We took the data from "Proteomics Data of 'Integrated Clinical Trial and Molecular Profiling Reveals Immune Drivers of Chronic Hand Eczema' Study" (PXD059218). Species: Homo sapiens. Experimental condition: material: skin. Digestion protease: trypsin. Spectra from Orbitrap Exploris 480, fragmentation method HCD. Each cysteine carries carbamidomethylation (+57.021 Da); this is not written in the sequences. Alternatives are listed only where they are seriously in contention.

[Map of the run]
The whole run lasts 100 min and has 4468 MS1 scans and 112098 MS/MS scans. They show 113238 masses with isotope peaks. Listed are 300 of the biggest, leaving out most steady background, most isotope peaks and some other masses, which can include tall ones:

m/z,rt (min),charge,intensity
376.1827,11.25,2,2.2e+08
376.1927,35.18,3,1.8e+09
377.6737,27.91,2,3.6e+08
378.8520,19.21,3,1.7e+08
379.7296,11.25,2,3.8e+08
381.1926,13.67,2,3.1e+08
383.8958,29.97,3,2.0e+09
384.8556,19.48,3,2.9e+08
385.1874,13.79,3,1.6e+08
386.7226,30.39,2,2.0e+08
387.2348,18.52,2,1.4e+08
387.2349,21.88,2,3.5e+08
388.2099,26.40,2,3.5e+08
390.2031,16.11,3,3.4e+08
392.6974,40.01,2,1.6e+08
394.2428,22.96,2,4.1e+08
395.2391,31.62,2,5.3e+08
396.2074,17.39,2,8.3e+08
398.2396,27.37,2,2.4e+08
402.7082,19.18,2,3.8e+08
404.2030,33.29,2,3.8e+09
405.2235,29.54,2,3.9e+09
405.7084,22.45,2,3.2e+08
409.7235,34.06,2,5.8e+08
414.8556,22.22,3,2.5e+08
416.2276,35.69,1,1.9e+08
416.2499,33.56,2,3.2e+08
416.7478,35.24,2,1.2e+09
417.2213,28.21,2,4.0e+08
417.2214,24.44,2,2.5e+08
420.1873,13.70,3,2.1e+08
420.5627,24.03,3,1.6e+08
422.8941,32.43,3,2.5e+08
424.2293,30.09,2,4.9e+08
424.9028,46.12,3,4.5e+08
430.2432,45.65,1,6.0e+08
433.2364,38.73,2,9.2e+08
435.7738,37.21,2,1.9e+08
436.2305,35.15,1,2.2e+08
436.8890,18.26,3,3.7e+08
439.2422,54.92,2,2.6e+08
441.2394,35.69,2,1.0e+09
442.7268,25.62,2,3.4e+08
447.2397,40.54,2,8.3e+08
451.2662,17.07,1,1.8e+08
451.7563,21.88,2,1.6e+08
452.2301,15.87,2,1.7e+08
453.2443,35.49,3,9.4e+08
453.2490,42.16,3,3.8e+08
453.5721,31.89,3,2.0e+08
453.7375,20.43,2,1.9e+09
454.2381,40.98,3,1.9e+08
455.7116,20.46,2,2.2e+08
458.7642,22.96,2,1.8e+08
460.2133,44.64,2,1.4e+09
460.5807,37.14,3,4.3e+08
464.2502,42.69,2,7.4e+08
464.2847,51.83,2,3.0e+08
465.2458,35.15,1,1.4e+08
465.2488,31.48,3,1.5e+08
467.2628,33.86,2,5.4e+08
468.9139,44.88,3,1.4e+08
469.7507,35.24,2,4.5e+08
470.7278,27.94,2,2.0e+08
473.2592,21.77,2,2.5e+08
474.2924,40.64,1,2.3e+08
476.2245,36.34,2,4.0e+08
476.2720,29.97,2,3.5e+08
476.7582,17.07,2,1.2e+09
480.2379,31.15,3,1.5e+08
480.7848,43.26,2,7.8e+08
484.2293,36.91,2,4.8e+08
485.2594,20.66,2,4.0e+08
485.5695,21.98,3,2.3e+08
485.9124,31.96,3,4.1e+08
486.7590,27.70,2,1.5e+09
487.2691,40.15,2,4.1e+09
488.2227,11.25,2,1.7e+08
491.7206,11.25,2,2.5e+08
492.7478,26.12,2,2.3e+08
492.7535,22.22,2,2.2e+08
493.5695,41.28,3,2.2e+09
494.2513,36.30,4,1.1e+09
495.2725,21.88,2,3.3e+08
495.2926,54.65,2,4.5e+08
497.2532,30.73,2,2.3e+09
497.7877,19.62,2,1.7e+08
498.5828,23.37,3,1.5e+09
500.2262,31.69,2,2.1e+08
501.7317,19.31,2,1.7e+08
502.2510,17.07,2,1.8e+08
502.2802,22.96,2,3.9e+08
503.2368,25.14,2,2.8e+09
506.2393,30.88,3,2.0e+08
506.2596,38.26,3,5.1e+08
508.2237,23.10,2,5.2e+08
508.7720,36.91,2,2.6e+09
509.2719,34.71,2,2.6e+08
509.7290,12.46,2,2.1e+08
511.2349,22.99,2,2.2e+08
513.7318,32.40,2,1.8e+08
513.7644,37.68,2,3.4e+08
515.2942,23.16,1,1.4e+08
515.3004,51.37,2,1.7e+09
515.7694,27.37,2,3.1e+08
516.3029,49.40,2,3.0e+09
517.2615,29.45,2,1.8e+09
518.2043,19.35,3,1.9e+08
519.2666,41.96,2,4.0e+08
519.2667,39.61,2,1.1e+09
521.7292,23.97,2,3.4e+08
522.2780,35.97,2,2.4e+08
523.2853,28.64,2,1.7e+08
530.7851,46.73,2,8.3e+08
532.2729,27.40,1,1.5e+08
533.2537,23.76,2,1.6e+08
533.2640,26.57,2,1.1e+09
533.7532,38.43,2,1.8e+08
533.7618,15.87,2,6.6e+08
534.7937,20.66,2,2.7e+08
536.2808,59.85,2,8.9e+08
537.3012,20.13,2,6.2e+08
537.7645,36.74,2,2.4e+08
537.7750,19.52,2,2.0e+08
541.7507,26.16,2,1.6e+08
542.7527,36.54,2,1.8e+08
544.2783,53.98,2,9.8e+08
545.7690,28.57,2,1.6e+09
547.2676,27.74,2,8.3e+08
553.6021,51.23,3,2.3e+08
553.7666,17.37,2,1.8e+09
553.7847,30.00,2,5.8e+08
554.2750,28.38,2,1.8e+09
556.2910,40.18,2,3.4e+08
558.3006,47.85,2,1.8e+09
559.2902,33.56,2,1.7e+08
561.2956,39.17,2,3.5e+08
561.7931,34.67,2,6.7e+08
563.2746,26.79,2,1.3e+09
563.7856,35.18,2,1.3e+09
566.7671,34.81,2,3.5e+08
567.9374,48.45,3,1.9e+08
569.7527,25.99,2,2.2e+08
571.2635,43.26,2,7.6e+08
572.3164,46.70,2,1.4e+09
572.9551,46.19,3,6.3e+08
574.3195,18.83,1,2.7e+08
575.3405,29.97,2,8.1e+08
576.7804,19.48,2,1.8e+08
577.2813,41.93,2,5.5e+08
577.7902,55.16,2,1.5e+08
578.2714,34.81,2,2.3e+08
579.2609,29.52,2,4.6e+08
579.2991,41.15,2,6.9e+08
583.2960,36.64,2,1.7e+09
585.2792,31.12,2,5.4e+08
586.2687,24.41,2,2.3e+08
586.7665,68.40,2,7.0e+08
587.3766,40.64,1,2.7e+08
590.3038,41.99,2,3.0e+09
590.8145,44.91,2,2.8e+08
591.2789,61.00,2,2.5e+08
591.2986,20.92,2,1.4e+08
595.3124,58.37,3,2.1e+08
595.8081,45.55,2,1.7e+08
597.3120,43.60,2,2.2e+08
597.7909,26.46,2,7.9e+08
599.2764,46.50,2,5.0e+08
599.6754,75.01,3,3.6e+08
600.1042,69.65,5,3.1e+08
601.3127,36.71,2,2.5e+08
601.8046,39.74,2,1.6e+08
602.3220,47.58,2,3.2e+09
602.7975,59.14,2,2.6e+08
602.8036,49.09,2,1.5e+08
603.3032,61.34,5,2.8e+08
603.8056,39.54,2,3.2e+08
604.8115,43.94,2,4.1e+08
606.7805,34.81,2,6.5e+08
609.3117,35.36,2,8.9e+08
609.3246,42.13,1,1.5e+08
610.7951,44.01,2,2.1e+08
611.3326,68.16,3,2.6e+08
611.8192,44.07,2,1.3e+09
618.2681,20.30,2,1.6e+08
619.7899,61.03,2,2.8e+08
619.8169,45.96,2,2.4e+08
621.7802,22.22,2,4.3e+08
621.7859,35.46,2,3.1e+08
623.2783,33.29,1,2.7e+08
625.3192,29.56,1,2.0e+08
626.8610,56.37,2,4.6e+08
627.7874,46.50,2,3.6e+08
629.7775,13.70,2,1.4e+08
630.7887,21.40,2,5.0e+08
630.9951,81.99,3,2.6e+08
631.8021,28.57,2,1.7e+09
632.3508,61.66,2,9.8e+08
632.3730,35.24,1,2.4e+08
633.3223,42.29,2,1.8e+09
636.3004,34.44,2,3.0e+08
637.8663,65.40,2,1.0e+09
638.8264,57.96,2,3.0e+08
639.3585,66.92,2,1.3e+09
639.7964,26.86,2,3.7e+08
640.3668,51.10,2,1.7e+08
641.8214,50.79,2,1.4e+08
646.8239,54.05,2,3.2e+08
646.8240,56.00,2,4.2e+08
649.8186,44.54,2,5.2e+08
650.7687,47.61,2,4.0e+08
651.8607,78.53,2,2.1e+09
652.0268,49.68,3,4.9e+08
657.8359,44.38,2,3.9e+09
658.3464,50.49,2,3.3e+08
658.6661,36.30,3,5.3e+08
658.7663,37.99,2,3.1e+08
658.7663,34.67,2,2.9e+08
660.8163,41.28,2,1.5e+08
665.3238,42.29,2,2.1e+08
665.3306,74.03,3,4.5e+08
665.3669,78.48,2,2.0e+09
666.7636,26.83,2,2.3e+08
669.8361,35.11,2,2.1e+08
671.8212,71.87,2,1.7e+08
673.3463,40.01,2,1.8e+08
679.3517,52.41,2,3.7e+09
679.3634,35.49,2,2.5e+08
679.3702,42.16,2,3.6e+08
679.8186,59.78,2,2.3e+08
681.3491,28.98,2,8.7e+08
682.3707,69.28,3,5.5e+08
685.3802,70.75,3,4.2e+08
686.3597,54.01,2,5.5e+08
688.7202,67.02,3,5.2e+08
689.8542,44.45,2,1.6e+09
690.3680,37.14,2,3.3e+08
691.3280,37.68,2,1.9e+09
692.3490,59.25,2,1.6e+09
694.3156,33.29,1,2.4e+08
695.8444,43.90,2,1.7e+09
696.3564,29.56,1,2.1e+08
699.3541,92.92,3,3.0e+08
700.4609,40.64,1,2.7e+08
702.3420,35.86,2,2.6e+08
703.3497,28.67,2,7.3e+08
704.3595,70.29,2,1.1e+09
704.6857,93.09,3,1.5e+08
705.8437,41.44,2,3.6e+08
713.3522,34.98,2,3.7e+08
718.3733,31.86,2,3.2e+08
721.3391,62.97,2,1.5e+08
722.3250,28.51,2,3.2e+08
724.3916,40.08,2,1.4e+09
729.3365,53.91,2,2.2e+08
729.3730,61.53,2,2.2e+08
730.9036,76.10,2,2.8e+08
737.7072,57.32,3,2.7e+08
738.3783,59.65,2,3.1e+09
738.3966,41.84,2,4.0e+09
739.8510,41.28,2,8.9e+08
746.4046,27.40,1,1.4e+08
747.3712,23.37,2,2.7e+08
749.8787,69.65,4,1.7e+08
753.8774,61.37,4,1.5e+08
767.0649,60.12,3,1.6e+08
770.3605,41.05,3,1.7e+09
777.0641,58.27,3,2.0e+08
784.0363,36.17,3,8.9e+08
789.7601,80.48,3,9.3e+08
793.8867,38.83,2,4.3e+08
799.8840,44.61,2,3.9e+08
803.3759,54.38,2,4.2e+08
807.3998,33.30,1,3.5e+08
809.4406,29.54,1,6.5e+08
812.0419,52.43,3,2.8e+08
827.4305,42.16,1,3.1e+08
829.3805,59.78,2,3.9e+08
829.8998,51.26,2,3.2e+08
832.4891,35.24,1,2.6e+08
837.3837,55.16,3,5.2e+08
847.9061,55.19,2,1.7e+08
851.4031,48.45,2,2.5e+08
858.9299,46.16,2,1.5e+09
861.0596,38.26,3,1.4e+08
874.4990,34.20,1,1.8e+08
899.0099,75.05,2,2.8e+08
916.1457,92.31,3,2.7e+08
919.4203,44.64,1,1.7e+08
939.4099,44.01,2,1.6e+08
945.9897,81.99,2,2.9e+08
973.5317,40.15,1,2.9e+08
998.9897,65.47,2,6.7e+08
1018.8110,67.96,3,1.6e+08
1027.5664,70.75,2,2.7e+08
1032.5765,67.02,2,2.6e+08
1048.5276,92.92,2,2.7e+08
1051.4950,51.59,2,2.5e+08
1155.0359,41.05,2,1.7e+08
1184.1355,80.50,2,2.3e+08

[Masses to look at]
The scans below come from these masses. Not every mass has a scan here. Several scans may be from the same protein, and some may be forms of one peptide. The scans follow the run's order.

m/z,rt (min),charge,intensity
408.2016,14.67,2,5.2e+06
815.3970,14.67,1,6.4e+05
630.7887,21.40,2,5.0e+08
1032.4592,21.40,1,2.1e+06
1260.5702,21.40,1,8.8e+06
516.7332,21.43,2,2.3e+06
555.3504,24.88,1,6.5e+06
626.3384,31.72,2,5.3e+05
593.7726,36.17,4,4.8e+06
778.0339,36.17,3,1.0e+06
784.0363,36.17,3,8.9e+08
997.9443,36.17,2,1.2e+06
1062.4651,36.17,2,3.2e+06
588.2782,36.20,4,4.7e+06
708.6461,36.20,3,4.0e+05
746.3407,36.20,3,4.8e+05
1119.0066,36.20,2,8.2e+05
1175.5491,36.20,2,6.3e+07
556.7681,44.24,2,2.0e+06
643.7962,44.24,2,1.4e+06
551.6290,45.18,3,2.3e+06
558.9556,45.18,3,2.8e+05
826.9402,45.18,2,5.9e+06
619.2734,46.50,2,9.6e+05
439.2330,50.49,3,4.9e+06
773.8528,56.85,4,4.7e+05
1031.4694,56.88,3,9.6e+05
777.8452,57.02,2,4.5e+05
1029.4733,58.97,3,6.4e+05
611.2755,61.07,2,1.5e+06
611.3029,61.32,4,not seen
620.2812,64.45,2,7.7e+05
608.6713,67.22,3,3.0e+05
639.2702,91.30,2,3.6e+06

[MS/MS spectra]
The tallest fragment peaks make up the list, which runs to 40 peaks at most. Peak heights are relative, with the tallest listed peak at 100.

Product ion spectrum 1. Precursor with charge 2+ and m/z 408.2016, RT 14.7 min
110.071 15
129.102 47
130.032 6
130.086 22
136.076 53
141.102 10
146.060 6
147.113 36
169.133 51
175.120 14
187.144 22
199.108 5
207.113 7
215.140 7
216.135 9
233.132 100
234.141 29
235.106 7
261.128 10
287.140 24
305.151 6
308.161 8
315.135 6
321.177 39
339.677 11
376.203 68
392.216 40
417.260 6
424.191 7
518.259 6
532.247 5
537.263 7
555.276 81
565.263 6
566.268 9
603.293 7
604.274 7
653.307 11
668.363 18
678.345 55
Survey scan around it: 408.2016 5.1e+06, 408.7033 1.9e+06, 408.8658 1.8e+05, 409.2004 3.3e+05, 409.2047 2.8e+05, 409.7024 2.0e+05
Assignments: 129.102: y(1)-H2O, 130.086: y(1)-NH3, 136.076: Y immonium, 147.113: y(1), 207.113: int(YA-CO), 216.135: y(2)-H2O, 233.132: a(2), 234.141: y(2), 235.106: int(YA), 261.128: b(2), 321.177: y(3), 376.203: precursor-CH4SO²⁺, 392.216: y(4), 424.191: b(3), 518.259: b(5)-CH4SO, 537.263: y(5)-H2O, 555.276: y(5), 668.363: y(6)
Candidate sequences:
- M[+15.9949]IYASSK (prob. 0.99)

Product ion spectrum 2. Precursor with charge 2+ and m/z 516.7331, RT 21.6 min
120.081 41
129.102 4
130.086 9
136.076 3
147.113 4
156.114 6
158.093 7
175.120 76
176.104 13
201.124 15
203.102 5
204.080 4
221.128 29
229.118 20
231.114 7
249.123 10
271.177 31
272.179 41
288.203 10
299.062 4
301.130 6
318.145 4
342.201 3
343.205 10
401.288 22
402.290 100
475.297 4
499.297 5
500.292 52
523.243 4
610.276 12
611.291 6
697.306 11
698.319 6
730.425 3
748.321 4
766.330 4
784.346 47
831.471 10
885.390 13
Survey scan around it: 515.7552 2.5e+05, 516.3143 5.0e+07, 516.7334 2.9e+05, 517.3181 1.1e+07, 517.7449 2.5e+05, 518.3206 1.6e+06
Assignments: 120.081: F immonium, 158.093: y(1)-NH3, 175.120: y(1), 221.128: a(2), 231.114: b(2)-H2O, 249.123: b(2), 318.145: b(3)-H2O, 523.243: y(5), 610.276: y(6), 697.306: y(7), 766.330: y(8)-H2O, 784.346: y(8), 885.390: y(9)
Candidate sequences:
- FTSSSSSSSR (prob. 0.99)

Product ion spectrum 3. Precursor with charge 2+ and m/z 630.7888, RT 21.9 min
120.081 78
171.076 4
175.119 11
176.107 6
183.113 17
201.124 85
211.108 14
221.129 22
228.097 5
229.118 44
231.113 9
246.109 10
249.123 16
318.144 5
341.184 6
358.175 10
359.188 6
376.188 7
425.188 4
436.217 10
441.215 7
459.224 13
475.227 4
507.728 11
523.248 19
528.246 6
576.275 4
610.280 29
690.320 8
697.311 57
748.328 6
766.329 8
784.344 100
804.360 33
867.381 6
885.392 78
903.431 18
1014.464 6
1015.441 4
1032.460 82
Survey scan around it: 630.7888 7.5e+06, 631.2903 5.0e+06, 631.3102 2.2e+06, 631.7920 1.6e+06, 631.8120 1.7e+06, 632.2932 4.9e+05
Compared with scan 2, this peptide measures about 228.11 Da heavier. The peaks in common include that scan's y(1), y(5), y(6), y(7), y(8) and y(9).
Assignments: 120.081: F immonium, 175.119: y(1), 201.124: a(2), 211.108: b(2)-H2O, 221.129: int(FT-CO), 229.118: b(2), 231.113: int(FT-H2O), 249.123: int(FT), 358.175: b(3)-H2O, 376.188: b(3), 436.217: y(4), 459.224: b(4)-H2O, 507.728: y(10)-H2O²⁺, 523.248: y(5), 610.280: y(6), 697.311: y(7), 766.329: y(8)-H2O, 784.344: y(8), 867.381: y(9)-H2O, 885.392: y(9), 1015.441: y(10)-NH3, 1032.460: y(10)
Candidate sequences:
- EVFTSSSSSSSR (prob. 0.99)

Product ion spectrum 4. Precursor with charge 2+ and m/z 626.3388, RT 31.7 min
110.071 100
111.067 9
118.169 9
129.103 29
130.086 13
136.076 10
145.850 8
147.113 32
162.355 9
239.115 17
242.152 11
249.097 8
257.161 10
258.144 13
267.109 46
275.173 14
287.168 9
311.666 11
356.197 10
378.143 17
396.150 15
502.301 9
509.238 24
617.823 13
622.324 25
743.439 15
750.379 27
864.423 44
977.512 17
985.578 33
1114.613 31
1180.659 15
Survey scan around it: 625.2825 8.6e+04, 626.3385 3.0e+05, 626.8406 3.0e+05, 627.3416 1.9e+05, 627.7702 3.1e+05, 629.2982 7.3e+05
Assignments: 110.071: H immonium, 129.103: y(1)-H2O, 130.086: y(1)-NH3, 147.113: y(1), 239.115: a(2), 242.152: int(LQ), 249.097: b(2)-H2O, 257.161: y(2)-H2O, 258.144: y(2)-NH3, 267.109: b(2), 275.173: y(2), 311.666: b(5)²⁺, 356.197: int(LQN), 378.143: b(3)-H2O, 396.150: b(3), 502.301: y(4), 509.238: b(4), 617.823: precursor-NH3²⁺, 622.324: b(5), 743.439: y(6), 750.379: b(6), 864.423: b(7), 977.512: b(8), 985.578: y(8), 1114.613: y(9)
Candidate sequences:
- HEEILQNLQK (prob. 0.99)

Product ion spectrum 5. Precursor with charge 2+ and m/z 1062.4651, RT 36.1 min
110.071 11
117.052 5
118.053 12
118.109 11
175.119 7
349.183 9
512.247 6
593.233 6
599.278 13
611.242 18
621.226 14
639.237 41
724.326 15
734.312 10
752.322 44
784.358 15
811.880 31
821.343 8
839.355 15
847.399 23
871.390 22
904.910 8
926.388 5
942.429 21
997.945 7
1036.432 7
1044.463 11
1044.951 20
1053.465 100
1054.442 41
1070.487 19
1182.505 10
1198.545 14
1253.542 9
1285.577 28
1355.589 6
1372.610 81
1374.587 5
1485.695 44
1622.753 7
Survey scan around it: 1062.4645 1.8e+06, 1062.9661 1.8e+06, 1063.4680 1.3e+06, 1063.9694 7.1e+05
Assignments: 110.071: H immonium, 175.119: y(1), 349.183: y(3), 512.247: y(4), 599.278: y(5), 611.242: a(6), 621.226: b(6)-H2O, 639.237: b(6), 724.326: a(7), 734.312: b(7)-H2O, 752.322: b(7), 784.358: y(7), 811.880: y(15)²⁺, 821.343: b(8)-H2O, 839.355: b(8), 847.399: y(16)²⁺, 871.390: y(8), 904.910: y(17)²⁺, 926.388: b(9), 942.429: y(9), 997.945: y(19)²⁺, 1036.432: b(10)-H2O, 1053.465: precursor-H2O²⁺, 1054.442: b(10), 1070.487: y(10), 1182.505: b(11), 1198.545: y(11), 1253.542: b(12), 1285.577: y(12), 1355.589: y(13)-NH3, 1372.610: y(13), 1485.695: y(14), 1622.753: y(15)
Candidate sequences:
- EGEDAHLSSQQASGQSYSSR (prob. 0.99)

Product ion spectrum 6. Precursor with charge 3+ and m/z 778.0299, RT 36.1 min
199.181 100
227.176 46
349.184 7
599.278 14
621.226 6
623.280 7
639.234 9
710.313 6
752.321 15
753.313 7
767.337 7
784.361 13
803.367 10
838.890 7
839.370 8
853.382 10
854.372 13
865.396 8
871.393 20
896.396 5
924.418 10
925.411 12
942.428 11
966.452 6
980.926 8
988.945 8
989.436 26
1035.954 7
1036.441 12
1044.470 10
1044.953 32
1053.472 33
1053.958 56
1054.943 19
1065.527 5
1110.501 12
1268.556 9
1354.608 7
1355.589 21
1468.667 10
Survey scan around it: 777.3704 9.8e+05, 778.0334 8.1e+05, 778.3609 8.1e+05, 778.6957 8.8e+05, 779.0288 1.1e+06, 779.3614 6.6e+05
Assignments: none made
Candidate sequences: unknown

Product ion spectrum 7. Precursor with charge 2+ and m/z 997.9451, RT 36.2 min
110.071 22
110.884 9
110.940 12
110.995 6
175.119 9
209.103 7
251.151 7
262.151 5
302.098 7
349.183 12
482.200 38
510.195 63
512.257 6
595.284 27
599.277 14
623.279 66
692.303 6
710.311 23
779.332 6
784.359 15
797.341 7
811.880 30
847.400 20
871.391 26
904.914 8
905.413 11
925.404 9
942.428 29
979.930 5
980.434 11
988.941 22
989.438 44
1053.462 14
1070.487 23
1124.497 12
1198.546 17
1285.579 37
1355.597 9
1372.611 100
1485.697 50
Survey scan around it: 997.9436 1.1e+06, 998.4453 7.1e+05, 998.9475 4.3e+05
Against scan 5, the neutral mass is about 129.04 Da lighter. The two peak together, so the shorter may have broken off the longer in the ion source. Shared peaks include that scan's y(10), y(11), y(12), y(13), y(14), y(15)²⁺, y(16)²⁺ and y(17)²⁺. Moved by the same mass: scan 5's b(6) to 510.195 (b(5) here), b(7) to 623.279 (b(6) here), b(8) to 710.311 (b(7) here), b(9) to 797.341 (b(8) here), b(10) to 925.404 (b(9) here).
Assignments: 110.071: H immonium, 175.119: y(1), 209.103: int(AH), 251.151: int(HL), 262.151: y(2), 302.098: b(3), 349.183: y(3), 482.200: a(5), 510.195: b(5), 595.284: a(6), 599.277: y(5), 623.279: b(6), 692.303: b(7)-H2O, 710.311: b(7), 779.332: b(8)-H2O, 784.359: y(7), 797.341: b(8), 811.880: y(15)²⁺, 847.400: y(16)²⁺, 871.391: y(8), 904.914: y(17)²⁺, 905.413: y(17)²⁺ isotope, 925.404: b(9), 942.428: y(9), 988.941: precursor-H2O²⁺, 989.438: precursor-NH3²⁺, 1053.462: b(10), 1070.487: y(10), 1124.497: b(11), 1198.546: y(11), 1285.579: y(12), 1372.611: y(13), 1485.697: y(14)
Candidate sequences:
- GEDAHLSSQQASGQSYSSR (prob. 0.99)

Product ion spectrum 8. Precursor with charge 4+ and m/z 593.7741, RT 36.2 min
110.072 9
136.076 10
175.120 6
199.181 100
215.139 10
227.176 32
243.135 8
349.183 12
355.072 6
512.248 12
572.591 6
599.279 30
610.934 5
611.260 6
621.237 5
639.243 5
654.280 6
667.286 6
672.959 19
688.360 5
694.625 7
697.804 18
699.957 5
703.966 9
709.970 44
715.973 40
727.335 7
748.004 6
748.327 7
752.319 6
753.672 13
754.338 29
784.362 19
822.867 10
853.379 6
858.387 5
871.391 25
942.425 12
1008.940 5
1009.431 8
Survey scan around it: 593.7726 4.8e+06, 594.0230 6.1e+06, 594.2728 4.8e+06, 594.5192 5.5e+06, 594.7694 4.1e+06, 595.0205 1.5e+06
Assignments: none made
Candidate sequences: no reliable match

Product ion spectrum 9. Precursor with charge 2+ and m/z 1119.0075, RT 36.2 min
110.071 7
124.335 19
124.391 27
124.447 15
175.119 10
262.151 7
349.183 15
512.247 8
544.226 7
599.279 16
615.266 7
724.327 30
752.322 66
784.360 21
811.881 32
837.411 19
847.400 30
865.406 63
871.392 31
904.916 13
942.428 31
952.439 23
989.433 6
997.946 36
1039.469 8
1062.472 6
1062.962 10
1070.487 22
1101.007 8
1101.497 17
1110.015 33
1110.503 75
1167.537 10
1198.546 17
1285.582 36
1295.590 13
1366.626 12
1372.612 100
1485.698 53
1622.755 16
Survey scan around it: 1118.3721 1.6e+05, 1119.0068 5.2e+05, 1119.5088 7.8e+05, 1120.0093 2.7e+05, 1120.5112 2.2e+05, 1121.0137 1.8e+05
Against scan 5, the neutral mass is about 113.08 Da heavier. Recurring here: that scan's y(12), y(13), y(14), y(15), y(15)²⁺, y(16)²⁺, y(17)²⁺ and y(19)²⁺. Shifted by that mass: that scan's b(6) to 752.322 (b(7) here), b(7) to 865.406 (b(8) here), b(8) to 952.439 (b(9) here), b(9) to 1039.469 (b(10) here), b(10) to 1167.537 (b(11) here).
Assignments: 110.071: H immonium, 175.119: y(1), 262.151: y(2), 349.183: y(3), 512.247: y(4), 544.226: b(5), 599.279: y(5), 615.266: b(6), 724.327: a(7), 752.322: b(7), 784.360: y(7), 811.881: y(15)²⁺, 837.411: a(8), 847.400: y(16)²⁺, 865.406: b(8), 871.392: y(8), 904.916: y(17)²⁺, 942.428: y(9), 952.439: b(9), 989.433: y(19)-NH3²⁺, 997.946: y(19)²⁺, 1039.469: b(10), 1062.472: y(20)²⁺, 1070.487: y(10), 1110.503: precursor-NH3²⁺, 1167.537: b(11), 1198.546: y(11), 1285.582: y(12), 1295.590: b(12), 1366.626: b(13), 1372.612: y(13), 1485.698: y(14), 1622.755: y(15)
Candidate sequences:
- LEGEDAHLSSQQASGQSYSSR (prob. 0.99)

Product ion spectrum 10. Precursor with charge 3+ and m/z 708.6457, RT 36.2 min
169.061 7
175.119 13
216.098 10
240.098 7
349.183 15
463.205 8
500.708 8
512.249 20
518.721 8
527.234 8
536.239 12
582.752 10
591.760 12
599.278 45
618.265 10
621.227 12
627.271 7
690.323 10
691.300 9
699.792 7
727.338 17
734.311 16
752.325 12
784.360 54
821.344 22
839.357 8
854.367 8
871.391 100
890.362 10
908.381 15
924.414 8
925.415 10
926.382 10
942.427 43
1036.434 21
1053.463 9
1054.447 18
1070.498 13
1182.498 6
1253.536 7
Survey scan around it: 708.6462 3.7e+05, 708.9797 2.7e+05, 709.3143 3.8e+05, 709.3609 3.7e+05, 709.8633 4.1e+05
The same neutral mass as scan 5, at another charge and at about the same time. Shared peaks include scan 5's y(1), y(3), y(4), y(5), y(7), y(8), y(9) and y(10).
Assignments: 169.061: b(2)-H2O, 175.119: y(1), 216.098: int(SQ), 349.183: y(3), 463.205: y(9)-NH3²⁺, 512.249: y(4), 518.721: b(10)-H2O²⁺, 527.234: y(10)-NH3²⁺, 582.752: b(11)-H2O²⁺, 591.760: b(11)²⁺, 599.278: y(5), 618.265: b(12)-H2O²⁺, 621.227: b(6)-H2O, 627.271: b(12)²⁺, 727.338: y(6), 734.311: b(7)-H2O, 752.325: b(7), 784.360: y(7), 821.344: b(8)-H2O, 839.357: b(8), 854.367: y(8)-NH3, 871.391: y(8), 908.381: b(9)-H2O, 924.414: y(9)-H2O, 925.415: y(9)-NH3, 926.382: b(9), 942.427: y(9), 1036.434: b(10)-H2O, 1053.463: y(10)-NH3, 1054.447: b(10), 1070.498: y(10), 1182.498: b(11), 1253.536: b(12)
Candidate sequences:
- EGEDAHLSSQQASGQSYSSR (prob. 0.99)

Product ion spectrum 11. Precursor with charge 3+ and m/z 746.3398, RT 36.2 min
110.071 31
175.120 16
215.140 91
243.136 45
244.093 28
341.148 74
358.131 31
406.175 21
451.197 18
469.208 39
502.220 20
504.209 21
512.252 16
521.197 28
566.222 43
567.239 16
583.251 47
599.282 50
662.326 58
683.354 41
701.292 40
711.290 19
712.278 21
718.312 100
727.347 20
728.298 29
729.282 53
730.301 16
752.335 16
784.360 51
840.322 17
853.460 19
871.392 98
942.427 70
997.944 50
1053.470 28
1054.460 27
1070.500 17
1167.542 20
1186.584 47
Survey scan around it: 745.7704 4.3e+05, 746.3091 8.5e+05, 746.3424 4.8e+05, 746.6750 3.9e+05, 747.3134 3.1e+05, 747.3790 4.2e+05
The same neutral mass as scan 9, in a different charge state and at about the same time. Shared peaks include scan 9's y(1), y(4), y(5), y(7), y(8), y(9), y(10) and y(19)²⁺.
Assignments: 110.071: H immonium, 175.120: y(1), 215.140: a(2), 243.136: b(2), 512.252: y(4), 599.282: y(5), 718.312: b(14)-H2O²⁺, 727.347: y(6), 752.335: b(7), 784.360: y(7), 871.392: y(8), 942.427: y(9), 997.944: y(19)²⁺, 1053.470: y(10)-NH3, 1070.500: y(10), 1167.542: b(11)
Candidate sequences:
- LEGEDAHLSSQQASGQSYSSR (prob. 0.99)

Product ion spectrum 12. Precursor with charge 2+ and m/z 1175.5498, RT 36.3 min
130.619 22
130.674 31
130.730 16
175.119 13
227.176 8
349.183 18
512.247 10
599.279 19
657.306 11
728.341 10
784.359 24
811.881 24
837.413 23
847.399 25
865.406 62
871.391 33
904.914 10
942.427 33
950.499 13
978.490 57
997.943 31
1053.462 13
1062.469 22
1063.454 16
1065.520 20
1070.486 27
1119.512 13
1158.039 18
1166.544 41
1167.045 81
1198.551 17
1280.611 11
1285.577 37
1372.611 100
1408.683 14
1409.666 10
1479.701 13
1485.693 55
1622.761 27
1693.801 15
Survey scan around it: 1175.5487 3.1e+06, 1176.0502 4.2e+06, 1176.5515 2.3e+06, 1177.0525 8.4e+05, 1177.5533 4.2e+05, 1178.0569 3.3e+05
Against scan 9, this peptide measures about 113.08 Da heavier. The two peak together, so the shorter may have broken off the longer in the ion source. The peaks in common include that scan's y(13), y(14), y(15), y(15)²⁺, y(16)²⁺, y(17)²⁺, y(19)²⁺ and y(20)²⁺. Moved by the same mass: scan 9's b(5) to 657.306 (b(6) here), b(6) to 728.341 (b(7) here), b(7) to 865.406 (b(8) here), b(8) to 978.490 (b(9) here), b(9) to 1065.520 (b(10) here).
Assignments: 175.119: y(1), 227.176: b(2), 349.183: y(3), 512.247: y(4), 599.279: y(5), 657.306: b(6), 728.341: b(7), 784.359: y(7), 811.881: y(15)²⁺, 837.413: a(8), 847.399: y(16)²⁺, 865.406: b(8), 871.391: y(8), 904.914: y(17)²⁺, 942.427: y(9), 950.499: a(9), 978.490: b(9), 997.943: y(19)²⁺, 1053.462: y(10)-NH3, 1062.469: y(20)²⁺, 1065.520: b(10), 1070.486: y(10), 1166.544: precursor-H2O²⁺, 1167.045: precursor-NH3²⁺, 1198.551: y(11), 1280.611: b(12), 1285.577: y(12), 1372.611: y(13), 1408.683: b(13), 1479.701: b(14), 1485.693: y(14), 1622.761: y(15), 1693.801: y(16)
Candidate sequences:
- LLEGEDAHLSSQQASGQSYSSR (prob. 0.99)

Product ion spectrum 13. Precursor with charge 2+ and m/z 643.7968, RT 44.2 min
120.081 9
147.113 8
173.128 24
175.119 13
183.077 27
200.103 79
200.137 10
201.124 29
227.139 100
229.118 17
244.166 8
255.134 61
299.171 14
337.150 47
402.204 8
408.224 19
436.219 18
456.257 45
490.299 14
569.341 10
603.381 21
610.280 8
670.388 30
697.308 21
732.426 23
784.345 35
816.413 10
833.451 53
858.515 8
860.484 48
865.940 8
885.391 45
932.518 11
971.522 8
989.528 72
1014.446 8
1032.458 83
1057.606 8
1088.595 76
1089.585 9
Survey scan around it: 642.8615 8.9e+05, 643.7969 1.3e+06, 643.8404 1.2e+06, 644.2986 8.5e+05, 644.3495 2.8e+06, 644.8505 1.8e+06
Relative to scan 3, this peptide measures about 26.02 Da heavier. Shared peaks include that scan's y(1), y(4), y(6), y(7), y(8), y(9) and y(10). Shifted by that mass: that scan's b(2) to 255.134, b(3) to 402.204.
Assignments: 120.081: F immonium, 175.119: y(1), 227.139: a(2), 255.134: b(2), 402.204: b(3), 436.219: y(4), 610.280: y(6), 697.308: y(7), 784.345: y(8), 885.391: y(9), 1014.446: y(10)-H2O, 1032.458: y(10)
Candidate sequences:
- [+26.0157]-EVFTSSSSSSSR (prob. 0.85)

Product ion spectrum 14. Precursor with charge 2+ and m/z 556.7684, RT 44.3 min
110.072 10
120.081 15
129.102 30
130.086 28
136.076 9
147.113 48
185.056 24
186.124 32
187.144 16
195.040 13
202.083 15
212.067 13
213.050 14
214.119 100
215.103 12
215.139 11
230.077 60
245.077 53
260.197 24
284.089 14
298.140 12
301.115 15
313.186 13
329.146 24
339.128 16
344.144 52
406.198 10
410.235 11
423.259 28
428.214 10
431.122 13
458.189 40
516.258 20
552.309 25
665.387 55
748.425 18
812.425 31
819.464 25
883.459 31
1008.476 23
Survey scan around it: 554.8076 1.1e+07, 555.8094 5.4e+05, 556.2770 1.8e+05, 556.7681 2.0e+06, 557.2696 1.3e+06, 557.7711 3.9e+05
Assignments: 129.102: y(1)-H2O, 130.086: y(1)-NH3, 136.076: Y immonium, 147.113: y(1), 202.083: a(2), 212.067: b(2)-H2O, 213.050: b(2)-NH3, 230.077: b(2), 260.197: y(2), 284.089: b(3)-NH3, 301.115: b(3), 406.198: int(LEY), 423.259: y(3), 431.122: b(4)-NH3, 552.309: y(4), 665.387: y(5), 748.425: y(6)-CH4SO, 812.425: y(6), 819.464: y(7)-CH4SO, 883.459: y(7)
Candidate sequences:
- DNAM[+15.9949]LEYLK (prob. 0.99)

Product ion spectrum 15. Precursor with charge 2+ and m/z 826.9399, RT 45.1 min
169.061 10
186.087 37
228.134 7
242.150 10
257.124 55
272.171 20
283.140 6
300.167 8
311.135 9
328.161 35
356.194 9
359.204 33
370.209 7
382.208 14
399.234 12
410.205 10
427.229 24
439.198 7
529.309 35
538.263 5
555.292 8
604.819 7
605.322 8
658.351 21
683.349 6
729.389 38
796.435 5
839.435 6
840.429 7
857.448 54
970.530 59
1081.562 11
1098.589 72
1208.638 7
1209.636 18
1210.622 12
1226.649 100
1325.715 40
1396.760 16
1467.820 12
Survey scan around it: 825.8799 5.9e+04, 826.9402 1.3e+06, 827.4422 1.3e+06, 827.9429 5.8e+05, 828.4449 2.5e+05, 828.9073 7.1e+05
Assignments: 169.061: b(2)-NH3, 186.087: b(2), 228.134: int(VQ), 242.150: int(QL), 257.124: b(3), 272.171: y(2), 300.167: a(4), 311.135: b(4)-NH3, 328.161: b(4), 356.194: int(VQQ), 359.204: y(3), 370.209: int(QQL), 399.234: a(5), 410.205: b(5)-NH3, 427.229: b(5), 529.309: y(5), 538.263: b(6)-NH3, 555.292: b(6), 604.819: y(11)-H2O²⁺, 605.322: y(11)-H2O²⁺ isotope, 658.351: y(6), 683.349: b(7), 729.389: y(7), 796.435: b(8), 839.435: y(8)-H2O, 857.448: y(8), 970.530: y(9), 1081.562: y(10)-NH3, 1098.589: y(10), 1208.638: y(11)-H2O, 1226.649: y(11), 1325.715: y(12), 1396.760: y(13)
Candidate sequences:
- GQAAVQQLQAEGLSPR (prob. 0.99)

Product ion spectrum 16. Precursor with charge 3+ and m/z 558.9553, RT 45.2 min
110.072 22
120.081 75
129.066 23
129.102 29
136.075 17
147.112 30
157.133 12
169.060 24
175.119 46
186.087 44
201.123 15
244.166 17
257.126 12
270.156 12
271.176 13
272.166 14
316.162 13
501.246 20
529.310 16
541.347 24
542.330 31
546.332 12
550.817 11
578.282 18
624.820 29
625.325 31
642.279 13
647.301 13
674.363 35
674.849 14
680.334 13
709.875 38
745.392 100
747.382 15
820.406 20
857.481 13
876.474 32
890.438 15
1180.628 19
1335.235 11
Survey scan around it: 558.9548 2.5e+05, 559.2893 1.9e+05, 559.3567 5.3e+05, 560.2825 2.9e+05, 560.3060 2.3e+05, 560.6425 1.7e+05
Assignments: 169.060: b(2)-NH3, 175.119: y(1), 186.087: b(2), 257.126: b(3), 529.310: y(5), 624.820: y(11)²⁺, 625.325: y(11)²⁺ isotope, 674.363: y(12)²⁺, 680.334: y(6), 709.875: y(13)²⁺, 745.392: y(14)²⁺
Candidate sequences:
- GQAAVQQLQAEGLSPR, carrying a sodium ion in place of a proton (+21.982 Da) at an undetermined site (prob. 0.40)

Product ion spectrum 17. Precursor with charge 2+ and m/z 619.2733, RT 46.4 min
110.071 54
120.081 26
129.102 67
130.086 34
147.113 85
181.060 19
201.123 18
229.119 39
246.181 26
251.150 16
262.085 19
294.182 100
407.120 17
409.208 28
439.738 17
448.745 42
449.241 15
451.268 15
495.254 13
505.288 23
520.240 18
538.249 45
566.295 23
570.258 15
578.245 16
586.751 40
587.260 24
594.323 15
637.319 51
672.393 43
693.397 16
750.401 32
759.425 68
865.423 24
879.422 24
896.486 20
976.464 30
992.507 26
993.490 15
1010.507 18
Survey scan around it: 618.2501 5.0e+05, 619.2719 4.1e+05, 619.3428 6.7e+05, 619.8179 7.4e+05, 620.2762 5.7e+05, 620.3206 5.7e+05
Assignments: 120.081: F immonium, 129.102: y(1)-H2O, 130.086: y(1)-NH3, 147.113: y(1), 262.085: b(2), 294.182: y(2), 409.208: y(3), 520.240: y(4)-H2O, 538.249: y(4), 637.319: y(5), 750.401: y(6), 865.423: y(7), 976.464: y(8)
Candidate sequences:
- NM[+15.9949]E[-18.0106]DLVEDFK (prob. 0.85)
- NM[+15.9949]ED[-18.0106]LVEDFK (prob. 0.05)

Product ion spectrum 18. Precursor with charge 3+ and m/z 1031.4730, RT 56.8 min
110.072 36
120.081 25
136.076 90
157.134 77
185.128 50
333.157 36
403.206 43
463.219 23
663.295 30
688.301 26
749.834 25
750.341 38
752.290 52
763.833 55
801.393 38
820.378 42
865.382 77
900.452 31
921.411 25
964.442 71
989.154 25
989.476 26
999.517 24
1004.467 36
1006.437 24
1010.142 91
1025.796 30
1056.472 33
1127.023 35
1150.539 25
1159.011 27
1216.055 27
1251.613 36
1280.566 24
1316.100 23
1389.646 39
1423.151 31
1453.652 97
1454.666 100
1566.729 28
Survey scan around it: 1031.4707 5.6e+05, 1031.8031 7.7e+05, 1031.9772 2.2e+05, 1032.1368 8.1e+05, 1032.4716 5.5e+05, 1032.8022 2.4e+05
Assignments: 110.072: H immonium, 136.076: Y immonium, 403.206: y(3), 688.301: y(6)-CH4SO, 752.290: y(6), 763.833: b(13)²⁺, 820.378: b(14)²⁺, 865.382: y(7), 900.452: y(8)-CH4SO, 921.411: b(16)²⁺, 964.442: y(8), 999.517: y(9)-CH4SO, 1006.437: b(18)-H2O²⁺, 1025.796: precursor-NH3³⁺, 1056.472: b(19)-NH3²⁺, 1150.539: y(10), 1251.613: y(11), 1453.652: y(13), 1454.666: y(13) isotope, 1566.729: y(14)
Candidate sequences:
- TLYDAELSQMQSHISDTSVVLSM[+15.9949]DNNR, carrying a sodium ion in place of a proton (+21.982 Da) at an undetermined site (prob. 0.40)

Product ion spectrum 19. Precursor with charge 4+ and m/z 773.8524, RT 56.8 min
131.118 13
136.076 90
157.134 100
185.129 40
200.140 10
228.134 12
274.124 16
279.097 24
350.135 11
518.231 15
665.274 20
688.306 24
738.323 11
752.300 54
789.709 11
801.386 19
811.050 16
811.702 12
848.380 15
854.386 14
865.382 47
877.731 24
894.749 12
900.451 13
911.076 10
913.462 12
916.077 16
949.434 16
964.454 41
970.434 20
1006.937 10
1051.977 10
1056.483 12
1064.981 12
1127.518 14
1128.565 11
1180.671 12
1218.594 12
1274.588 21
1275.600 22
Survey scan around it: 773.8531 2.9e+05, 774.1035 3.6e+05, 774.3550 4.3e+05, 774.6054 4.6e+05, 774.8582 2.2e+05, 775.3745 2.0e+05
Assignments: 136.076: Y immonium, 350.135: int(YDA), 518.231: y(4), 665.274: y(5), 688.306: y(6)-CH4SO, 738.323: y(13)²⁺, 752.300: y(6), 801.386: y(7)-CH4SO, 854.386: y(15)-H2O²⁺, 865.382: y(7), 900.451: y(8)-CH4SO, 964.454: y(8), 1006.937: b(18)-NH3²⁺, 1064.981: b(19)²⁺
Candidate sequences:
- TLYDAELSQMQSHISDTSVVLSM[+15.9949]DNNR + a sodium ion in place of a proton (+21.982 Da) (site open) (prob. 0.40)

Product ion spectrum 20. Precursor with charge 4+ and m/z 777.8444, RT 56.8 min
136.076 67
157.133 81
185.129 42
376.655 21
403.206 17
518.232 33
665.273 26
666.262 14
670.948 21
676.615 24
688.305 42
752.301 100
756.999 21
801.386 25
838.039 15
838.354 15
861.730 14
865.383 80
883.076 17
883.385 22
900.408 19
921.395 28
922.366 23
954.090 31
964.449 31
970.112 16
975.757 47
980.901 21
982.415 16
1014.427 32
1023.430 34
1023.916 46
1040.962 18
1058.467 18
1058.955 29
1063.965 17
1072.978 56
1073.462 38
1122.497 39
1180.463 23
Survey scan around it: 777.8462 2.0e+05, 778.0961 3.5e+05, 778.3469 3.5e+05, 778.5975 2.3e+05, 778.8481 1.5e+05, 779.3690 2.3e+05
Assignments: 136.076: Y immonium, 376.655: y(6)²⁺, 403.206: y(3), 518.232: y(4), 665.273: y(5), 688.305: y(6)-CH4SO, 752.301: y(6), 801.386: y(7)-CH4SO, 865.383: y(7), 964.449: y(8), 1014.427: b(18)-H2O²⁺, 1023.430: b(18)²⁺, 1063.965: b(19)-H2O²⁺, 1122.497: b(20)²⁺
Candidate sequences:
- TLYDAELSQMQSHISDTSVVLSM[+15.9949]DNNR, carrying a calcium ion in place of two protons (+37.947 Da) at an undetermined site (prob. 0.40)

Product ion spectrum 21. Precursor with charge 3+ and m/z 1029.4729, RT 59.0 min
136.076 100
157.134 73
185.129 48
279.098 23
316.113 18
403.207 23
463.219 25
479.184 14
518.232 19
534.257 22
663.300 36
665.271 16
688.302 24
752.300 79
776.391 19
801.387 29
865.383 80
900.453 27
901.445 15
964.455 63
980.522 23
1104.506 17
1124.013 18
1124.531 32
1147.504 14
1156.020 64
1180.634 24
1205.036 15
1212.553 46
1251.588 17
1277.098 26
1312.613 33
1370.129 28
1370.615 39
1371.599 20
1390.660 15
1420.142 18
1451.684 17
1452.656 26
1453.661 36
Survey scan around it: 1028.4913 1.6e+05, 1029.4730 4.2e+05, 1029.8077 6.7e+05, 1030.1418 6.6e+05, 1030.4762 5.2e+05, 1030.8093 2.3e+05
Assignments: 136.076: Y immonium, 316.113: int(DAE), 403.207: y(3), 463.219: int(LYDA), 518.232: y(4), 665.271: y(5), 688.302: y(6)-CH4SO, 752.300: y(6), 801.387: y(7)-CH4SO, 865.383: y(7), 900.453: y(8)-CH4SO, 964.455: y(8), 1251.588: y(11), 1453.661: y(13)
Candidate sequences:
- TLYDAELSQM[+15.9949]QSHISDTSVVLSM[+15.9949]DNNR (prob. 0.90)

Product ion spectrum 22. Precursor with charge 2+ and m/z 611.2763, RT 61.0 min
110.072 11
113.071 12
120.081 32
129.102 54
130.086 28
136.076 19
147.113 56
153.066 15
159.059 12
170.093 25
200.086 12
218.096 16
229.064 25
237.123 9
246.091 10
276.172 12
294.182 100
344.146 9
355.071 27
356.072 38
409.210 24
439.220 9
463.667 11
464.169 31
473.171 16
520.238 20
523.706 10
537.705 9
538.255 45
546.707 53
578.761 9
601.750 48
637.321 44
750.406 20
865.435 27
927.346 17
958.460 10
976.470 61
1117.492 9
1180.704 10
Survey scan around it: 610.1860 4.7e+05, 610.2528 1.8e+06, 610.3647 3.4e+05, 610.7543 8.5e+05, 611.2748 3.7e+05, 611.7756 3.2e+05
Against scan 17, the neutral mass is about 15.99 Da lighter. Shared peaks include scan 17's y(1), y(2), y(3), y(4), y(5), y(6), y(7) and y(8). Moved by the same mass: that scan's b(2) to 246.091.
Assignments: 120.081: F immonium, 129.102: y(1)-H2O, 130.086: y(1)-NH3, 147.113: y(1), 218.096: a(2), 229.064: b(2)-NH3, 246.091: b(2), 276.172: y(2)-H2O, 294.182: y(2), 344.146: int(VED), 409.210: y(3), 439.220: int(E[-18.0106]DLV), 520.238: y(4)-H2O, 538.255: y(4), 637.321: y(5), 750.406: y(6), 865.435: y(7), 958.460: y(8)-H2O, 976.470: y(8)
Candidate sequences:
- NME[-18.0106]DLVEDFK (prob. 0.90)

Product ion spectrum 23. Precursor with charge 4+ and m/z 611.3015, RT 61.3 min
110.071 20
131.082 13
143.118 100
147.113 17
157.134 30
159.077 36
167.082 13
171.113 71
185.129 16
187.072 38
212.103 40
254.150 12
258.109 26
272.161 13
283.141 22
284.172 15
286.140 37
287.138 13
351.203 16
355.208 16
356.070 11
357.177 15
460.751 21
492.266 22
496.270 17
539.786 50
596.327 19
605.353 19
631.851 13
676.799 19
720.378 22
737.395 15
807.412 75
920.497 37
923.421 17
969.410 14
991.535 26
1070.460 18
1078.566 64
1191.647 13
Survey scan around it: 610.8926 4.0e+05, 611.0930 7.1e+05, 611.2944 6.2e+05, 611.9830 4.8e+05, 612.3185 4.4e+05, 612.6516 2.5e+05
Assignments: 807.412: b(8), 920.497: b(9), 1078.566: b(11)
Candidate sequences:
- TVSLPPPDLGTGTDGPAGSDTSPFR (prob. 0.40)

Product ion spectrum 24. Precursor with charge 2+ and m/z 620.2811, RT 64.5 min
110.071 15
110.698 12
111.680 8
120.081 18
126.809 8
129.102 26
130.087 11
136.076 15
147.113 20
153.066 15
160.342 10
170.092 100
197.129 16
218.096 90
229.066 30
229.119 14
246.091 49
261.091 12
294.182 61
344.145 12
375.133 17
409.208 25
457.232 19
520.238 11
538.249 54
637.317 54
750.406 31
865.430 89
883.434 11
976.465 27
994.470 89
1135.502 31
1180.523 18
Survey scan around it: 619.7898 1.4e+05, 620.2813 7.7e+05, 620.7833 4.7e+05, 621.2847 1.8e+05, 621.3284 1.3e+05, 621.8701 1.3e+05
Against scan 22, this peptide measures about 18.01 Da heavier. The peaks in common include that scan's b(2), y(1), y(2), y(3), y(4), y(5), y(6) and y(7). Shifted by that mass: that scan's y(8) to 994.470.
Assignments: 120.081: F immonium, 129.102: y(1)-H2O, 130.087: y(1)-NH3, 147.113: y(1), 218.096: a(2), 229.066: b(2)-NH3, 229.119: int(DL), 246.091: b(2), 261.091: int(ME), 294.182: y(2), 344.145: int(VED), 375.133: b(3), 409.208: y(3), 457.232: int(EDLV), 520.238: y(4)-H2O, 538.249: y(4), 637.317: y(5), 750.406: y(6), 865.430: y(7), 976.465: y(8)-H2O, 994.470: y(8)
Candidate sequences:
- NMEDLVEDFK (prob. 0.99)

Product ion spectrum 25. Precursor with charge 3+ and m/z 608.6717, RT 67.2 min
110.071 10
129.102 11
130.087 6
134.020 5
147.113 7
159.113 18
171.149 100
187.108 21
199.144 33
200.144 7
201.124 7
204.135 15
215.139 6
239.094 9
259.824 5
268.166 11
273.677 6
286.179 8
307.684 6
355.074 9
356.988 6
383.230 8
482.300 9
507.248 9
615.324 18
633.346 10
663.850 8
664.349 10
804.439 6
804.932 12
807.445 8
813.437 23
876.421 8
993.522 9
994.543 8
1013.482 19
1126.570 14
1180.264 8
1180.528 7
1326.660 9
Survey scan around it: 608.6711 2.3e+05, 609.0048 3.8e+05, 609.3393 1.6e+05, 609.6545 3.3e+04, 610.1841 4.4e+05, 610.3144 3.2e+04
Assignments: 129.102: y(1)-H2O, 130.087: y(1)-NH3, 147.113: y(1), 159.113: y(3)²⁺, 171.149: a(2), 187.108: y(2)-NH3, 199.144: b(2), 201.124: int(LS), 204.135: y(2), 215.139: int(TL), 383.230: y(7)²⁺, 804.439: y(16)-H2O²⁺, 804.932: y(16)-NH3²⁺, 813.437: y(16)²⁺, 994.543: y(10)
Candidate sequences:
- VVGLSCTLATGSTLFLGK (prob. 0.90)

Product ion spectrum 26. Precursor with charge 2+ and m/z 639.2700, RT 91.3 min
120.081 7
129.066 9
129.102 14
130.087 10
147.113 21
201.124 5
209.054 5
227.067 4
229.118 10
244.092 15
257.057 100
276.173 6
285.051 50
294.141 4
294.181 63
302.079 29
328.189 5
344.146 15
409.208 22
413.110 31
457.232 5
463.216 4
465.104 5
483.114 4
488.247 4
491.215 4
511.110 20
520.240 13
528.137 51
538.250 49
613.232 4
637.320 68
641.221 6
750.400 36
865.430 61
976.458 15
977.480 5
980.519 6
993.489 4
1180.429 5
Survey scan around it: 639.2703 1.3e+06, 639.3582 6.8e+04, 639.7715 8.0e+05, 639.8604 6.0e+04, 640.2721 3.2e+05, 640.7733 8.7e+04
Compared with scan 24, the neutral mass is about 37.98 Da heavier. Recurring here: that scan's y(1), y(2), y(3), y(4), y(5), y(6) and y(7). Shifted by that mass: scan 24's b(3) to 413.110.
Assignments: 120.081: F immonium, 129.102: y(1)-H2O, 130.087: y(1)-NH3, 147.113: y(1), 201.124: int(DL-CO), 229.118: int(DL), 276.173: y(2)-H2O, 294.181: y(2), 328.189: int(DLV), 344.146: int(VED), 409.208: y(3), 413.110: b(3), 457.232: int(DLVE), 491.215: int(VEDF), 511.110: b(4)-NH3, 520.240: y(4)-H2O, 528.137: b(4), 538.250: y(4), 637.320: y(5), 641.221: b(5), 750.400: y(6), 865.430: y(7)
Candidate sequences:
- NM[+15.9949]EDLVEDFK + a sodium ion in place of a proton (+21.982 Da) (site open) (prob. 0.90)

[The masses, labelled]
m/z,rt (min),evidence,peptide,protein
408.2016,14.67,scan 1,M[+15.9949]IYASSK,DSTN (or a close relative)
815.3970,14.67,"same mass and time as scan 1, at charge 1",M[+15.9949]IYASSK,DSTN (or a close relative)
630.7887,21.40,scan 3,EVFTSSSSSSSR,KRT16 (or a close relative)
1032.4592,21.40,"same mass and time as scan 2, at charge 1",FTSSSSSSSR,KRT16 (or a close relative)
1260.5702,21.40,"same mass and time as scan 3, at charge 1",EVFTSSSSSSSR,KRT16 (or a close relative)
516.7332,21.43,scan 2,FTSSSSSSSR,KRT16 (or a close relative)
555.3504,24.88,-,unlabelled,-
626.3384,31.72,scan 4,HEEILQNLQK,CLIP1
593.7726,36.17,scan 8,unlabelled,-
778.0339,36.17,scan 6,unlabelled,-
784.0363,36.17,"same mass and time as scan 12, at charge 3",LLEGEDAHLSSQQASGQSYSSR,KRT16 (or a close relative)
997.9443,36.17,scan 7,GEDAHLSSQQASGQSYSSR,KRT16 (or a close relative)
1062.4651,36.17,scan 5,EGEDAHLSSQQASGQSYSSR,KRT16 (or a close relative)
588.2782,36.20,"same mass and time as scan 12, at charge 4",LLEGEDAHLSSQQASGQSYSSR,KRT16 (or a close relative)
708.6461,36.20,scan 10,EGEDAHLSSQQASGQSYSSR,KRT16 (or a close relative)
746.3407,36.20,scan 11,LEGEDAHLSSQQASGQSYSSR,KRT16 (or a close relative)
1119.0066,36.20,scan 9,LEGEDAHLSSQQASGQSYSSR,KRT16 (or a close relative)
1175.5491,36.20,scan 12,LLEGEDAHLSSQQASGQSYSSR,KRT16 (or a close relative)
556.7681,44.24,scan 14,DNAM[+15.9949]LEYLK,EZR
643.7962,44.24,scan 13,[+26.0157]-EVFTSSSSSSSR,KRT16 (or a close relative)
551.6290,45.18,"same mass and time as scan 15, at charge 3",GQAAVQQLQAEGLSPR,CBR1 (or a close relative)
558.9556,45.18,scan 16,GQAAVQQLQAEGLSPR with a sodium ion in place of a proton (+21.982 Da); the site is not settled (only a guess),"CBR1 (or a close relative), if the peptide is right"
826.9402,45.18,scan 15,GQAAVQQLQAEGLSPR,CBR1 (or a close relative)
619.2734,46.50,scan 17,NM[+15.9949]E[-18.0106]DLVEDFK (site uncertain),KRT3 (or a close relative)
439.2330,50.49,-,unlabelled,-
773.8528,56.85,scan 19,TLYDAELSQMQSHISDTSVVLSM[+15.9949]DNNR with a sodium ion in place of a proton (+21.982 Da) (unlocalised) (only a guess),"KRT3 (or a close relative), if the peptide is right"
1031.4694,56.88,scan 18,TLYDAELSQMQSHISDTSVVLSM[+15.9949]DNNR with a sodium ion in place of a proton (+21.982 Da) (unlocalised) (only a guess),"KRT3 (or a close relative), if the peptide is right"
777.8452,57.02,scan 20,TLYDAELSQMQSHISDTSVVLSM[+15.9949]DNNR with a calcium ion in place of two protons (+37.947 Da); the site is not settled (only a guess),"KRT3 (or a close relative), if the peptide is right"
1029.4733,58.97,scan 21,TLYDAELSQM[+15.9949]QSHISDTSVVLSM[+15.9949]DNNR,KRT3 (or a close relative)
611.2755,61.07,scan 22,NME[-18.0106]DLVEDFK,KRT3 (or a close relative)
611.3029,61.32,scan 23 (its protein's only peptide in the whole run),TVSLPPPDLGTGTDGPAGSDTSPFR (only a guess),"TRMT61A, if the peptide is right (rests on one peptide)"
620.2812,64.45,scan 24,NMEDLVEDFK,KRT3 (or a close relative)
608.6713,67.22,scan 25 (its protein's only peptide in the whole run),VVGLSCTLATGSTLFLGK,CLCNKA (rests on one peptide)
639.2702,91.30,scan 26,NM[+15.9949]EDLVEDFK + a sodium ion in place of a proton (+21.982 Da) (site open),KRT3 (or a close relative)

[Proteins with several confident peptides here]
- Scans 2, 3, 5, 7, 9, 10, 11, 12 and 13: 6 peptides of Keratin, type I cytoskeletal 16 (KRT16, P08779). These scans cover residues 420-453 of its 473 residues.
- Scans 17, 21, 22, 24 and 26: 2 peptides of Keratin, type II cytoskeletal 3 (KRT3, P12035). These scans cover residues 278-287 and 337-363 of its 628 residues. Scans 18, 19 and 20 may belong here too.